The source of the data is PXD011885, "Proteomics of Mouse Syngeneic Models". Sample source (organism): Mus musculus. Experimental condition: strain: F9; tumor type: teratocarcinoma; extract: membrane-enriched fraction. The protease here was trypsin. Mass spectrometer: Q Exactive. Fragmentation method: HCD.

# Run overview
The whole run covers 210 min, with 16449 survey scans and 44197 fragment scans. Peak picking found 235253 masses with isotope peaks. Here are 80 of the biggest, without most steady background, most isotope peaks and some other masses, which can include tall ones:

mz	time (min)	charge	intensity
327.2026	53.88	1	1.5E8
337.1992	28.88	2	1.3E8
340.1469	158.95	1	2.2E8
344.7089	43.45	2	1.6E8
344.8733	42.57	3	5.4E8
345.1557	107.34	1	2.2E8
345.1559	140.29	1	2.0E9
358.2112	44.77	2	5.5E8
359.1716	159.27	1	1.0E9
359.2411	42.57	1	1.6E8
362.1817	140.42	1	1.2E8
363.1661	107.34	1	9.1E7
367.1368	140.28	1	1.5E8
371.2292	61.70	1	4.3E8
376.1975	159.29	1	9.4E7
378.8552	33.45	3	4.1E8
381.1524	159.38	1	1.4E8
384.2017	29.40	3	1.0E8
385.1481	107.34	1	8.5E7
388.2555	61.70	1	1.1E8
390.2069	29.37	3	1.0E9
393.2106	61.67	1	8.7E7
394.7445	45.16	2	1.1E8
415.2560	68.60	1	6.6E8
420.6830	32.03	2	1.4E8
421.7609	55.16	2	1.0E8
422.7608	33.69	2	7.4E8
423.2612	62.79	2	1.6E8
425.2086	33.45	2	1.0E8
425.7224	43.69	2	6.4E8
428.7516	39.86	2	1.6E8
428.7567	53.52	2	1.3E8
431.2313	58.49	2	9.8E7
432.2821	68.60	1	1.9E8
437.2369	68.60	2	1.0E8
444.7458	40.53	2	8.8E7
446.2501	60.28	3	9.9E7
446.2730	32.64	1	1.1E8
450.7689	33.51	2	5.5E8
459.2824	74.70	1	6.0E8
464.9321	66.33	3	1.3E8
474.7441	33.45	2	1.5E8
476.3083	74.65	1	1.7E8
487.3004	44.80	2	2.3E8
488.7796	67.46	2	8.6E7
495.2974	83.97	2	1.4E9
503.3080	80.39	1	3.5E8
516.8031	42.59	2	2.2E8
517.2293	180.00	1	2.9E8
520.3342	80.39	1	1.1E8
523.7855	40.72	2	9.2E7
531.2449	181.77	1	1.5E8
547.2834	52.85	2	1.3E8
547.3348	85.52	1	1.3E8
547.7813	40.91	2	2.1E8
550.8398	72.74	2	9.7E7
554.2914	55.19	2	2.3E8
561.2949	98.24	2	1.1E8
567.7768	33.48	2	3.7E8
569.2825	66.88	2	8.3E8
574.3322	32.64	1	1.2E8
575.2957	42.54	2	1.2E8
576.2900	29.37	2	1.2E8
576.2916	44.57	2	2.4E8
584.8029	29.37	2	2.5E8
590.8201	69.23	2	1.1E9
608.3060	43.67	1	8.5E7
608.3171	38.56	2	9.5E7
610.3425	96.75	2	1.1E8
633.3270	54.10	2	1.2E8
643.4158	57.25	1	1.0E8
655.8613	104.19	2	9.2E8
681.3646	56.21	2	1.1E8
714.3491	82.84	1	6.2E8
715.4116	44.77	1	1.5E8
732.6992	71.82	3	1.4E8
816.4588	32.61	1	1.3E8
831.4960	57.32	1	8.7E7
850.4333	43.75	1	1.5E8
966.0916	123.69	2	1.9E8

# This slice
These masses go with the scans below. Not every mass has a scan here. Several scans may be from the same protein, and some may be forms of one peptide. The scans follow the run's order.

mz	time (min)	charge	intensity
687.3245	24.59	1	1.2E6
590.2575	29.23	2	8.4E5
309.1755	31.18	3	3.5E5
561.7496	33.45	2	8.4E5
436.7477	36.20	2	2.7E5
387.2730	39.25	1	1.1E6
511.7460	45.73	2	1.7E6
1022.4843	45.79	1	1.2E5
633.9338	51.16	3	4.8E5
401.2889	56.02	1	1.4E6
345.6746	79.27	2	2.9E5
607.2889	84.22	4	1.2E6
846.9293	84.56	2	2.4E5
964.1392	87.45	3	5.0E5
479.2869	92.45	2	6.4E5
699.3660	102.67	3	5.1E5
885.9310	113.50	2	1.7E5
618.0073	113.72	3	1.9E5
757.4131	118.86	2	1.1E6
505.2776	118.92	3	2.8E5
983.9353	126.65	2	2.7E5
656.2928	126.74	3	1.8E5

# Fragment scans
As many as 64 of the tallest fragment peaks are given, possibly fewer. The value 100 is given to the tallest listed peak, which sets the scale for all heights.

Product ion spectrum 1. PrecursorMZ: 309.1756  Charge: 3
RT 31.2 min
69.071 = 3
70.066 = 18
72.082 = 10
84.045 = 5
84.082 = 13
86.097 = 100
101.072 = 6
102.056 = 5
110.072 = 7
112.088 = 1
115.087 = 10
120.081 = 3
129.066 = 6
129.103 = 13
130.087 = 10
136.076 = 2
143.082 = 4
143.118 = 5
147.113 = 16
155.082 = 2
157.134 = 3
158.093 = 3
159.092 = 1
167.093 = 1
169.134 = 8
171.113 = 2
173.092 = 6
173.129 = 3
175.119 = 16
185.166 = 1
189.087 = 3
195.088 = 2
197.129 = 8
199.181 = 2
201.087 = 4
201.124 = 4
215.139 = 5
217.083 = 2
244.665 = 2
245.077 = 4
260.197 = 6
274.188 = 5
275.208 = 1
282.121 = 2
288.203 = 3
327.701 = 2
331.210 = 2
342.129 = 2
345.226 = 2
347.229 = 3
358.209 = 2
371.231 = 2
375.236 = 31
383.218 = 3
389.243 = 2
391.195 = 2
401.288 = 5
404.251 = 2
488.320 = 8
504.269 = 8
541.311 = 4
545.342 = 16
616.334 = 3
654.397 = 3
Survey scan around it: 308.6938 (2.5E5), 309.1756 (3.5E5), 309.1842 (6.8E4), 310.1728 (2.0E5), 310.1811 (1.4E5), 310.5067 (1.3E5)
Rank 1: AAELGHSLK, confident, 99%
Explained peaks:
69.071 = 3 "?"
70.066 = 18 "?"
72.082 = 10 "?"
84.045 = 5 "E-H2O immonium"
84.082 = 13 "K-NH3 immonium"
86.097 = 100 "L/I immonium"
101.072 = 6 "?"
102.056 = 5 "E immonium"
110.072 = 7 "H immonium"
112.088 = 1 "?"
115.087 = 10 "a2"
120.081 = 3 "?"
129.066 = 6 "?"
129.103 = 13 "y1-H2O"
130.087 = 10 "y1-NH3"
136.076 = 2 "?"
143.082 = 4 "b2"
143.118 = 5 "?"
147.113 = 16 "y1"
155.082 = 2 "?"
157.134 = 3 "?"
158.093 = 3 "?"
159.092 = 1 "?"
167.093 = 1 "?"
169.134 = 8 "?"
171.113 = 2 "?"
173.092 = 6 "?"
173.129 = 3 "?"
175.119 = 16 "?"
185.166 = 1 "?"
189.087 = 3 "?"
195.088 = 2 "?"
197.129 = 8 "?"
199.181 = 2 "?"
201.087 = 4 "?"
201.124 = 4 "?"
215.139 = 5 "?"
217.083 = 2 "?"
244.665 = 2 "?"
245.077 = 4 "?"
260.197 = 6 "y2"
274.188 = 5 "?"
275.208 = 1 "?"
282.121 = 2 "internal GHS"
288.203 = 3 "?"
327.701 = 2 "y6++"
331.210 = 2 "?"
342.129 = 2 "?"
345.226 = 2 "?"
347.229 = 3 "y3"
358.209 = 2 "?"
371.231 = 2 "?"
375.236 = 31 "?"
383.218 = 3 "y7-H2O++"
389.243 = 2 "?"
391.195 = 2 "?"
401.288 = 5 "?"
404.251 = 2 "?"
488.320 = 8 "?"
504.269 = 8 "?"
541.311 = 4 "y5"
545.342 = 16 "?"
616.334 = 3 "?"
654.397 = 3 "y6"

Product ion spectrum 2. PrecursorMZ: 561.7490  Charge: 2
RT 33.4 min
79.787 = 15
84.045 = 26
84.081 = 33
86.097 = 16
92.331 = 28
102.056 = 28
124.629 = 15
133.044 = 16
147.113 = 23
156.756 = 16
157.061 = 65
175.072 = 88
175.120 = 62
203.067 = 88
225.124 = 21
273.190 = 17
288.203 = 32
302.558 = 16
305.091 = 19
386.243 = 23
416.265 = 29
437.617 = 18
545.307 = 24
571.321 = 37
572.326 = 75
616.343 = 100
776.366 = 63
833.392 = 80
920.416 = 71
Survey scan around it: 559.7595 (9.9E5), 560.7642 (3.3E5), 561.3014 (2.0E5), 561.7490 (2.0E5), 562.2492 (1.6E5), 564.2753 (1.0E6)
Rank 1: SDSGC(+57.02)AEQLR, confident, 99%
Explained peaks:
79.787 = 15 "?"
84.045 = 26 "E-H2O immonium"
84.081 = 33 "?"
86.097 = 16 "L/I immonium"
92.331 = 28 "?"
102.056 = 28 "E immonium"
124.629 = 15 "?"
133.044 = 16 "C(cam) immonium"
147.113 = 23 "?"
156.756 = 16 "?"
157.061 = 65 "?"
175.072 = 88 "a2"
175.120 = 62 "y1"
203.067 = 88 "b2"
225.124 = 21 "?"
273.190 = 17 "?"
288.203 = 32 "y2"
302.558 = 16 "?"
305.091 = 19 "internal SGC(+57.02)"
386.243 = 23 "?"
416.265 = 29 "y3"
437.617 = 18 "?"
545.307 = 24 "y4"
571.321 = 37 "?"
572.326 = 75 "?"
616.343 = 100 "y5"
776.366 = 63 "y6"
833.392 = 80 "y7"
920.416 = 71 "y8"

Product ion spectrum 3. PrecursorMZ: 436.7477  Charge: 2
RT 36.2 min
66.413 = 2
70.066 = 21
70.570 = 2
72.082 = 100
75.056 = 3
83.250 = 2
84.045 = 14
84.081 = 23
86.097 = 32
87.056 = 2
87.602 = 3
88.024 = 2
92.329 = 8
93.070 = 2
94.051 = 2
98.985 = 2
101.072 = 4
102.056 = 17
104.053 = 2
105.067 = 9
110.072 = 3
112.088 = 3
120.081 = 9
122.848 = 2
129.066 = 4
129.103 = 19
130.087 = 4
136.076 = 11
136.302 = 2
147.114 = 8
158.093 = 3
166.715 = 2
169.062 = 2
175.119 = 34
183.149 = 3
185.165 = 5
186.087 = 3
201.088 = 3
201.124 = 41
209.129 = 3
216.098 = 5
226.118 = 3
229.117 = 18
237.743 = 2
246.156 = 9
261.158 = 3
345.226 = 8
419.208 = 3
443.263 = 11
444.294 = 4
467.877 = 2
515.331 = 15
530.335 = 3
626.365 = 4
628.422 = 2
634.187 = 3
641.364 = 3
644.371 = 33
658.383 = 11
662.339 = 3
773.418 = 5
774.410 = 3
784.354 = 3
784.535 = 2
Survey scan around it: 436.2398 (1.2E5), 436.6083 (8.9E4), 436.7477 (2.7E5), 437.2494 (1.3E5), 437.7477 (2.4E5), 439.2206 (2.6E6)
Rank 1: VEEAVVAR, confident, 99%
Explained peaks:
66.413 = 2 "?"
70.066 = 21 "?"
70.570 = 2 "?"
72.082 = 100 "V immonium"
75.056 = 3 "?"
83.250 = 2 "?"
84.045 = 14 "E-H2O immonium"
84.081 = 23 "?"
86.097 = 32 "?"
87.056 = 2 "?"
87.602 = 3 "?"
88.024 = 2 "?"
92.329 = 8 "?"
93.070 = 2 "?"
94.051 = 2 "?"
98.985 = 2 "?"
101.072 = 4 "?"
102.056 = 17 "E immonium"
104.053 = 2 "?"
105.067 = 9 "?"
110.072 = 3 "?"
112.088 = 3 "R-NH3 immonium"
120.081 = 9 "?"
122.848 = 2 "?"
129.066 = 4 "?"
129.103 = 19 "?"
130.087 = 4 "?"
136.076 = 11 "?"
136.302 = 2 "?"
147.114 = 8 "?"
158.093 = 3 "y1-NH3"
166.715 = 2 "?"
169.062 = 2 "?"
175.119 = 34 "y1"
183.149 = 3 "?"
185.165 = 5 "?"
186.087 = 3 "?"
201.088 = 3 "internal EA"
201.124 = 41 "a2"
209.129 = 3 "?"
216.098 = 5 "?"
226.118 = 3 "?"
229.117 = 18 "b2"
237.743 = 2 "?"
246.156 = 9 "y2"
261.158 = 3 "?"
345.226 = 8 "y3"
419.208 = 3 "?"
443.263 = 11 "?"
444.294 = 4 "y4"
467.877 = 2 "?"
515.331 = 15 "y5"
530.335 = 3 "?"
626.365 = 4 "y6-H2O"
628.422 = 2 "?"
634.187 = 3 "?"
641.364 = 3 "?"
644.371 = 33 "y6"
658.383 = 11 "?"
662.339 = 3 "?"
773.418 = 5 "y7"
774.410 = 3 "?"
784.354 = 3 "?"
784.535 = 2 "?"

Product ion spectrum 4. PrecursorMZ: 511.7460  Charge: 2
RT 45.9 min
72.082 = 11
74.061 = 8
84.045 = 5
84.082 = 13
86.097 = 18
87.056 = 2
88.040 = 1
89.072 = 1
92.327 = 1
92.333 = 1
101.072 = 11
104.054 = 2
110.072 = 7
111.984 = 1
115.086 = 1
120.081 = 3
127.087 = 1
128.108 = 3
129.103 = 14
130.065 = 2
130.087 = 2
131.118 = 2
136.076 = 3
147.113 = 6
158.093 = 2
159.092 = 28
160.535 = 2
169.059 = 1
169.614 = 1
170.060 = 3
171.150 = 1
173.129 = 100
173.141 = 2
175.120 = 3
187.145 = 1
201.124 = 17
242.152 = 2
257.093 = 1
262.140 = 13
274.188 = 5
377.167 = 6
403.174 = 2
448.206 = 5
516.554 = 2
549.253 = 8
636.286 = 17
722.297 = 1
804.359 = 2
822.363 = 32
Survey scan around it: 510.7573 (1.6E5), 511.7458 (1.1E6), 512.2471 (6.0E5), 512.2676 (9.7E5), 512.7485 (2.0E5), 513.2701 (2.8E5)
Rank 1: TVWSTADDK, confident, 99%
Explained peaks:
72.082 = 11 "V immonium"
74.061 = 8 "a1"
84.045 = 5 "?"
84.082 = 13 "K-NH3 immonium"
86.097 = 18 "?"
87.056 = 2 "?"
88.040 = 1 "D immonium"
89.072 = 1 "?"
92.327 = 1 "?"
92.333 = 1 "?"
101.072 = 11 "?"
104.054 = 2 "?"
110.072 = 7 "?"
111.984 = 1 "?"
115.086 = 1 "?"
120.081 = 3 "?"
127.087 = 1 "?"
128.108 = 3 "?"
129.103 = 14 "y1-H2O"
130.065 = 2 "?"
130.087 = 2 "y1-NH3"
131.118 = 2 "?"
136.076 = 3 "?"
147.113 = 6 "y1"
158.093 = 2 "?"
159.092 = 28 "W immonium"
160.535 = 2 "?"
169.059 = 1 "?"
169.614 = 1 "?"
170.060 = 3 "?"
171.150 = 1 "?"
173.129 = 100 "a2"
173.141 = 2 "?"
175.120 = 3 "?"
187.145 = 1 "?"
201.124 = 17 "b2"
242.152 = 2 "?"
257.093 = 1 "?"
262.140 = 13 "y2"
274.188 = 5 "?"
377.167 = 6 "y3"
403.174 = 2 "y7-NH3++"
448.206 = 5 "y4"
516.554 = 2 "?"
549.253 = 8 "y5"
636.286 = 17 "y6"
722.297 = 1 "?"
804.359 = 2 "y7-H2O"
822.363 = 32 "y7"

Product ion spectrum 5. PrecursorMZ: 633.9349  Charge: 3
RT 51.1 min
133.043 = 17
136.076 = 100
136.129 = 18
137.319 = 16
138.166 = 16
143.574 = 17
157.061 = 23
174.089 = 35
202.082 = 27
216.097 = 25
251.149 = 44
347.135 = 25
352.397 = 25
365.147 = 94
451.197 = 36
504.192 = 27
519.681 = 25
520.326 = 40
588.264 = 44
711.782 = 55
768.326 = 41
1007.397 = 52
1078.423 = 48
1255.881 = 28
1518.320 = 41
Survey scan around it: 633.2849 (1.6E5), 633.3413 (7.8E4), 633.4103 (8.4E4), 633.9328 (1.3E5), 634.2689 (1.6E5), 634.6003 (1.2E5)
Rank 1: NSYLSQEAC(+57.02)MQHC(+57.02)SGK, fairly confident, 90%
Explained peaks:
133.043 = 17 "C(cam) immonium"
136.076 = 100 "Y immonium"
136.129 = 18 "?"
137.319 = 16 "?"
138.166 = 16 "?"
143.574 = 17 "?"
157.061 = 23 "?"
174.089 = 35 "a2"
202.082 = 27 "b2"
216.097 = 25 "internal SQ"
251.149 = 44 "?"
347.135 = 25 "b3-H2O"
352.397 = 25 "?"
365.147 = 94 "b3"
451.197 = 36 "y4"
504.192 = 27 "y8++"
519.681 = 25 "?"
520.326 = 40 "?"
588.264 = 44 "y5"
711.782 = 55 "y12++"
768.326 = 41 "y13++"
1007.397 = 52 "y8"
1078.423 = 48 "y9"
1255.881 = 28 "?"
1518.320 = 41 "?"

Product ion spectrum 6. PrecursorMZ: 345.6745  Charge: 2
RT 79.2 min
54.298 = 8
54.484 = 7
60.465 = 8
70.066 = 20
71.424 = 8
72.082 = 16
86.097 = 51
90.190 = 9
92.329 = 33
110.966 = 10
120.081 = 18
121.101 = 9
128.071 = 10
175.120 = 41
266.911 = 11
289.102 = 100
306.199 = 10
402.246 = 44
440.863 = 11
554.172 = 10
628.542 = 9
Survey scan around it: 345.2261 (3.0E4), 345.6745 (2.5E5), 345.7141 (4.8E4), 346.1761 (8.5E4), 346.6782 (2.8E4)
Rank 1: unassigned

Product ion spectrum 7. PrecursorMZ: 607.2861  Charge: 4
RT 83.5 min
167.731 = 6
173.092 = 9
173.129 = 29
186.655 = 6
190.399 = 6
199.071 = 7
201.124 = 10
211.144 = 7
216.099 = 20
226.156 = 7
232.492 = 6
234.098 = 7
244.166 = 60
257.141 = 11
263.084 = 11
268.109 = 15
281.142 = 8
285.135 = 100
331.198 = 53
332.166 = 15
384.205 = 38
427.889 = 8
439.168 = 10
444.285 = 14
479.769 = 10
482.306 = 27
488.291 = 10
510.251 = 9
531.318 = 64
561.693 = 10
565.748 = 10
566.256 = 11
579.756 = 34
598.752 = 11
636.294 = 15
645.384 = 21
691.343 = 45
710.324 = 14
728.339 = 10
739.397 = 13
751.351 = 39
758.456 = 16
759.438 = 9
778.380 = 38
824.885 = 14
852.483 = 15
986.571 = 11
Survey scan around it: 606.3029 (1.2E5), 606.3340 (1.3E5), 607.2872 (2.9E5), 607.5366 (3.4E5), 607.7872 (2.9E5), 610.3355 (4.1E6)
Rank 1: FHVGSYGDTGHLFTESC(+57.02)SISPK, fairly confident, 90%
Explained peaks:
167.731 = 6 "?"
173.092 = 9 "?"
173.129 = 29 "internal SI-CO"
186.655 = 6 "?"
190.399 = 6 "?"
199.071 = 7 "?"
201.124 = 10 "internal SI"
211.144 = 7 "?"
216.099 = 20 "?"
226.156 = 7 "y2-H2O"
232.492 = 6 "?"
234.098 = 7 "?"
244.166 = 60 "y2"
257.141 = 11 "a2"
263.084 = 11 "?"
268.109 = 15 "?"
281.142 = 8 "?"
285.135 = 100 "b2"
331.198 = 53 "y3"
332.166 = 15 "?"
384.205 = 38 "b3"
427.889 = 8 "?"
439.168 = 10 "?"
444.285 = 14 "y4"
479.769 = 10 "?"
482.306 = 27 "?"
488.291 = 10 "?"
510.251 = 9 "b5-H2O"
531.318 = 64 "y5"
561.693 = 10 "?"
565.748 = 10 "?"
566.256 = 11 "?"
579.756 = 34 "b11++"
598.752 = 11 "?"
636.294 = 15 "b12++"
645.384 = 21 "?"
691.343 = 45 "y6"
710.324 = 14 "?"
728.339 = 10 "?"
739.397 = 13 "?"
751.351 = 39 "b14-H2O++"
758.456 = 16 "?"
759.438 = 9 "?"
778.380 = 38 "y7"
824.885 = 14 "b15++"
852.483 = 15 "?"
986.571 = 11 "?"

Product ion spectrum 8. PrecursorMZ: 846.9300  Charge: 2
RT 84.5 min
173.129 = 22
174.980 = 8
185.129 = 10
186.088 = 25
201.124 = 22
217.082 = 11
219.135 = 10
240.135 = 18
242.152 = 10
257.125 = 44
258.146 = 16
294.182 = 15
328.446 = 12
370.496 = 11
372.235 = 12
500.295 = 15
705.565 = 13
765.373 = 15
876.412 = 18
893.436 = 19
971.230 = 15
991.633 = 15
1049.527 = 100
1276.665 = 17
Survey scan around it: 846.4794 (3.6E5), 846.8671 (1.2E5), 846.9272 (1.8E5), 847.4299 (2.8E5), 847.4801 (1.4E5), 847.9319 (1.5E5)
Rank 1: SLSENLGVQENVEFK, fairly confident, 90%
Explained peaks:
173.129 = 22 "a2"
174.980 = 8 "?"
185.129 = 10 "?"
186.088 = 25 "?"
201.124 = 22 "b2"
217.082 = 11 "internal SE"
219.135 = 10 "?"
240.135 = 18 "?"
242.152 = 10 "?"
257.125 = 44 "?"
258.146 = 16 "?"
294.182 = 15 "y2"
328.446 = 12 "?"
370.496 = 11 "?"
372.235 = 12 "?"
500.295 = 15 "?"
705.565 = 13 "?"
765.373 = 15 "y6"
876.412 = 18 "y7-NH3"
893.436 = 19 "y7"
971.230 = 15 "?"
991.633 = 15 "?"
1049.527 = 100 "y9"
1276.665 = 17 "y11"

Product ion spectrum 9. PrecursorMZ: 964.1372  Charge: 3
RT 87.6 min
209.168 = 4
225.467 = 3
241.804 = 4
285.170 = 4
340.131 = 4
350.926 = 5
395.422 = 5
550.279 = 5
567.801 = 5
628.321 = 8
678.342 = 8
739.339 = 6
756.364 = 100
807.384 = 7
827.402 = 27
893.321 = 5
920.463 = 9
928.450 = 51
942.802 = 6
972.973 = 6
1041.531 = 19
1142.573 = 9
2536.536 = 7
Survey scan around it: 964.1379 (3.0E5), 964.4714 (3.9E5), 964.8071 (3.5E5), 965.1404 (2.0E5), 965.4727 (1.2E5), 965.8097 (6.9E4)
Rank 1: PAHMLQEISSSYTTTTTITAPPSGNER, fairly confident, 90%
Explained peaks:
209.168 = 4 "?"
225.467 = 3 "?"
241.804 = 4 "?"
285.170 = 4 "?"
340.131 = 4 "?"
350.926 = 5 "?"
395.422 = 5 "?"
550.279 = 5 "b5"
567.801 = 5 "?"
628.321 = 8 "?"
678.342 = 8 "b6"
739.339 = 6 "y7-NH3"
756.364 = 100 "y7"
807.384 = 7 "b7"
827.402 = 27 "y8"
893.321 = 5 "?"
920.463 = 9 "b8"
928.450 = 51 "y9"
942.802 = 6 "?"
972.973 = 6 "b18-H2O++"
1041.531 = 19 "y10"
1142.573 = 9 "y11"
2536.536 = 7 "?"

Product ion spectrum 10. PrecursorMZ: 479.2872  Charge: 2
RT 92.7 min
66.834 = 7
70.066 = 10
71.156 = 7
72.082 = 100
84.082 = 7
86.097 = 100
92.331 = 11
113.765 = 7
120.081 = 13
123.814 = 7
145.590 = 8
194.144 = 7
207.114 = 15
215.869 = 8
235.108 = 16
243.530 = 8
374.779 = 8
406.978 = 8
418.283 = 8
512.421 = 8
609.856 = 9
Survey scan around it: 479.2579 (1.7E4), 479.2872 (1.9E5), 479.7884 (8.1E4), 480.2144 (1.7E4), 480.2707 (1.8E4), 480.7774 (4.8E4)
Rank 1: FSLHLKGR, tentative, 60%; alternatively another sequence or form, tentative, 40%
Explained peaks:
66.834 = 7 "?"
70.066 = 10 "?"
71.156 = 7 "?"
72.082 = 100 "?"
84.082 = 7 "K-NH3 immonium"
86.097 = 100 "L/I immonium"
92.331 = 11 "?"
113.765 = 7 "?"
120.081 = 13 "F immonium"
123.814 = 7 "?"
145.590 = 8 "?"
194.144 = 7 "?"
207.114 = 15 "a2"
215.869 = 8 "?"
235.108 = 16 "b2"
243.530 = 8 "?"
374.779 = 8 "?"
406.978 = 8 "?"
418.283 = 8 "?"
512.421 = 8 "?"
609.856 = 9 "?"

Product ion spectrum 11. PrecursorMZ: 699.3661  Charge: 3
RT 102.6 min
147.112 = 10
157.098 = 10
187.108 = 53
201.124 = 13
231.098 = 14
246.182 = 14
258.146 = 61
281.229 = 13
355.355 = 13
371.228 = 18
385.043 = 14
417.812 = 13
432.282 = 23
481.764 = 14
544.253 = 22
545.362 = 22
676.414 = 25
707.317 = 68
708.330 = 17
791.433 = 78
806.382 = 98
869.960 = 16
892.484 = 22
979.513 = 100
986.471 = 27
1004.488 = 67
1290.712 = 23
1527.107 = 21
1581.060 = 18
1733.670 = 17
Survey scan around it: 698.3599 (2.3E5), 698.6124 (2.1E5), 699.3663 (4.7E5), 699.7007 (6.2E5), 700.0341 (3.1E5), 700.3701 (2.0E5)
Rank 1: VGSYVHYPTISTDMLSVVK, confident, 99%
Explained peaks:
147.112 = 10 "y1"
157.098 = 10 "b2"
187.108 = 53 "internal SV"
201.124 = 13 "internal IS"
231.098 = 14 "?"
246.182 = 14 "y2"
258.146 = 61 "?"
281.229 = 13 "?"
355.355 = 13 "?"
371.228 = 18 "?"
385.043 = 14 "?"
417.812 = 13 "?"
432.282 = 23 "y4"
481.764 = 14 "?"
544.253 = 22 "?"
545.362 = 22 "y5"
676.414 = 25 "y6"
707.317 = 68 "?"
708.330 = 17 "?"
791.433 = 78 "y7"
806.382 = 98 "b7"
869.960 = 16 "?"
892.484 = 22 "y8"
979.513 = 100 "y9"
986.471 = 27 "b9-H2O"
1004.488 = 67 "b9"
1290.712 = 23 "y12"
1527.107 = 21 "?"
1581.060 = 18 "?"
1733.670 = 17 "?"

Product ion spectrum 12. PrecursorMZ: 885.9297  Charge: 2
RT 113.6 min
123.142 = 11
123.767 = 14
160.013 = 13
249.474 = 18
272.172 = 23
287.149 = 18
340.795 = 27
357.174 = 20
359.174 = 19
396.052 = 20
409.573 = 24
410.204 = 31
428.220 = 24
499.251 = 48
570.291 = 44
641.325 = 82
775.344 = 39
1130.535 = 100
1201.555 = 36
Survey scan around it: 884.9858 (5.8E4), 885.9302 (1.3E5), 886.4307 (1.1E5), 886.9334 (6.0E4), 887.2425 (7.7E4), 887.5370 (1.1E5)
Rank 1: (+42.01)-AAATAAAAAAAAAGEGMEPR, fairly confident, 90%
Explained peaks:
123.142 = 11 "?"
123.767 = 14 "?"
160.013 = 13 "?"
249.474 = 18 "?"
272.172 = 23 "y2"
287.149 = 18 "?"
340.795 = 27 "?"
357.174 = 20 "b4"
359.174 = 19 "?"
396.052 = 20 "?"
409.573 = 24 "?"
410.204 = 31 "b5-H2O"
428.220 = 24 "b5"
499.251 = 48 "b6"
570.291 = 44 "b7"
641.325 = 82 "b8"
775.344 = 39 "y7"
1130.535 = 100 "y12"
1201.555 = 36 "y13"

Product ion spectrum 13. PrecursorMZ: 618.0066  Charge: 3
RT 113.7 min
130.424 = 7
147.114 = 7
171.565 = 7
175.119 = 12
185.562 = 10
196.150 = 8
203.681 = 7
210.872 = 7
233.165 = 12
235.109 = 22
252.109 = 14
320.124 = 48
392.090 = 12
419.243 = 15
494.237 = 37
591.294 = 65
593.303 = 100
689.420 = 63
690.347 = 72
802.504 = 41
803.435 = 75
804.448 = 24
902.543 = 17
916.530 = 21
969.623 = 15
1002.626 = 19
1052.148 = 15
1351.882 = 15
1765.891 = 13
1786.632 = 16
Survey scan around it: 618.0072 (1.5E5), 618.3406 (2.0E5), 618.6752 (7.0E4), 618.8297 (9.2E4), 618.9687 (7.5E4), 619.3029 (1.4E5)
Rank 1: NHEIVPC(+57.02)SLIASIASLK, confident, 99%
Explained peaks:
130.424 = 7 "?"
147.114 = 7 "y1"
171.565 = 7 "?"
175.119 = 12 "?"
185.562 = 10 "?"
196.150 = 8 "?"
203.681 = 7 "?"
210.872 = 7 "?"
233.165 = 12 "?"
235.109 = 22 "?"
252.109 = 14 "b2"
320.124 = 48 "?"
392.090 = 12 "?"
419.243 = 15 "?"
494.237 = 37 "b4"
591.294 = 65 "?"
593.303 = 100 "b5"
689.420 = 63 "y7"
690.347 = 72 "?"
802.504 = 41 "y8"
803.435 = 75 "?"
804.448 = 24 "?"
902.543 = 17 "?"
916.530 = 21 "?"
969.623 = 15 "?"
1002.626 = 19 "y10"
1052.148 = 15 "?"
1351.882 = 15 "?"
1765.891 = 13 "?"
1786.632 = 16 "?"

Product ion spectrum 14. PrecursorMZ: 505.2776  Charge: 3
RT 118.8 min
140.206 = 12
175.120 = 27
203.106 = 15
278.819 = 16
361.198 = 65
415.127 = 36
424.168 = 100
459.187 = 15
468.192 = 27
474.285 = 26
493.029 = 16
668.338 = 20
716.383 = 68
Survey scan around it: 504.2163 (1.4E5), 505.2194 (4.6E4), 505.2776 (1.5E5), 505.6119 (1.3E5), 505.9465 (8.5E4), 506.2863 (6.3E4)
Rank 1: DNTQLLINQLWR, fairly confident, 90%
Explained peaks:
140.206 = 12 "?"
175.120 = 27 "y1"
203.106 = 15 "?"
278.819 = 16 "?"
361.198 = 65 "y2"
415.127 = 36 "?"
424.168 = 100 "?"
459.187 = 15 "b4"
468.192 = 27 "?"
474.285 = 26 "y3"
493.029 = 16 "?"
668.338 = 20 "b6-NH3"
716.383 = 68 "y5"

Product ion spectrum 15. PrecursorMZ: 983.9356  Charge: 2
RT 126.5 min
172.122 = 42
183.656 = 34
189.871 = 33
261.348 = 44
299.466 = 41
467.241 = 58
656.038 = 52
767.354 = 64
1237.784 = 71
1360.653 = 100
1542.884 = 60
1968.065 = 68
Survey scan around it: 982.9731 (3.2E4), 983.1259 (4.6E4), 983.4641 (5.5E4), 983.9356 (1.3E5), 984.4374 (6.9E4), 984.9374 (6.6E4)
Rank 1: FSDQEFEVAFLC(+57.02)SMEK, tentative, 60%; alternatively another sequence or form, tentative, 40%
Explained peaks:
172.122 = 42 "?"
183.656 = 34 "?"
189.871 = 33 "?"
261.348 = 44 "?"
299.466 = 41 "?"
467.241 = 58 "?"
656.038 = 52 "?"
767.354 = 64 "y6"
1237.784 = 71 "?"
1360.653 = 100 "y11"
1542.884 = 60 "?"
1968.065 = 68 "?"

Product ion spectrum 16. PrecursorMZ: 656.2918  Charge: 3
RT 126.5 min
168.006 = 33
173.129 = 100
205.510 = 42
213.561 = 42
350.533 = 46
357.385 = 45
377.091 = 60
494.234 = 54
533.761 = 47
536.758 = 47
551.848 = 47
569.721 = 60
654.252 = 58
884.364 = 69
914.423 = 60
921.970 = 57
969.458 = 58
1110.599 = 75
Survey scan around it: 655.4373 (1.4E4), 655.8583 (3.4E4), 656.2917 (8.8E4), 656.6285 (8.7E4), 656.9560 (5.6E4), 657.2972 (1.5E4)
Rank 1: FSDQEFEVAFLC(+57.02)SMEK, tentative, 60%; alternatively another sequence or form, tentative, 40%
Explained peaks:
168.006 = 33 "?"
173.129 = 100 "?"
205.510 = 42 "?"
213.561 = 42 "?"
350.533 = 46 "?"
357.385 = 45 "?"
377.091 = 60 "?"
494.234 = 54 "y4"
533.761 = 47 "y9-H2O++"
536.758 = 47 "?"
551.848 = 47 "?"
569.721 = 60 "?"
654.252 = 58 "y5"
884.364 = 69 "?"
914.423 = 60 "y7"
921.970 = 57 "?"
969.458 = 58 "?"
1110.599 = 75 "?"

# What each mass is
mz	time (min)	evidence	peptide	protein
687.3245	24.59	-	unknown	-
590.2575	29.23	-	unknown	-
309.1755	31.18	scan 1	AAELGHSLK	Alg11
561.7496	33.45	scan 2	SDSGC(+57.02)AEQLR	Atp11b
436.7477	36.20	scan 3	VEEAVVAR	Rrs1
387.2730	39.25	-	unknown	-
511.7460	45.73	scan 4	TVWSTADDK	Spint2
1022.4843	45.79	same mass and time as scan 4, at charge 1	TVWSTADDK	Spint2
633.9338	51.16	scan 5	NSYLSQEAC(+57.02)MQHC(+57.02)SGK	Spint2
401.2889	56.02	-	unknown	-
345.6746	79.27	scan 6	unknown	-
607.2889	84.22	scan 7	FHVGSYGDTGHLFTESC(+57.02)SISPK	Tex264
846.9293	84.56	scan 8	SLSENLGVQENVEFK	Alg11
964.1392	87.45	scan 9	PAHMLQEISSSYTTTTTITAPPSGNER	Scd1
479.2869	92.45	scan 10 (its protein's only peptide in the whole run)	FSLHLKGR (uncertain)	Clybl, if the peptide is right (rests on one peptide)
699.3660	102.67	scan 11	VGSYVHYPTISTDMLSVVK	Alg11
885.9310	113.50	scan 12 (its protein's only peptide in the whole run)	(+42.01)-AAATAAAAAAAAAGEGMEPR	Clcn2 (rests on one peptide)
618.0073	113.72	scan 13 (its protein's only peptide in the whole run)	NHEIVPC(+57.02)SLIASIASLK	Riok2 (rests on one peptide)
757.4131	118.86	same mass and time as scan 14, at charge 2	DNTQLLINQLWR	Rrs1
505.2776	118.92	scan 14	DNTQLLINQLWR	Rrs1
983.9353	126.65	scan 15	FSDQEFEVAFLC(+57.02)SMEK (uncertain)	Alg11, if the peptide is right
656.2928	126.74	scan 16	FSDQEFEVAFLC(+57.02)SMEK (uncertain)	Alg11, if the peptide is right

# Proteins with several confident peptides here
- Scans 1, 8 and 11: 3 peptides of GDP-Man:Man(3)GlcNAc(2)-PP-Dol alpha-1,2-mannosyltransferase (Alg11, Q3TZM9). These scans cover residues 193-211, 330-338 and 359-373 of its 492 residues. Scans 15 and 16 may belong here too.
- Scans 3 and 14: 2 peptides of Ribosome biogenesis regulatory protein homolog (Rrs1, Q9CYH6). These scans cover residues 67-78 and 84-91 of its 365 residues.
- Scans 4 and 5: 2 peptides of Kunitz-type protease inhibitor 2 (Spint2, Q9WU03). These scans cover residues 171-186 and 234-242 of its 252 residues.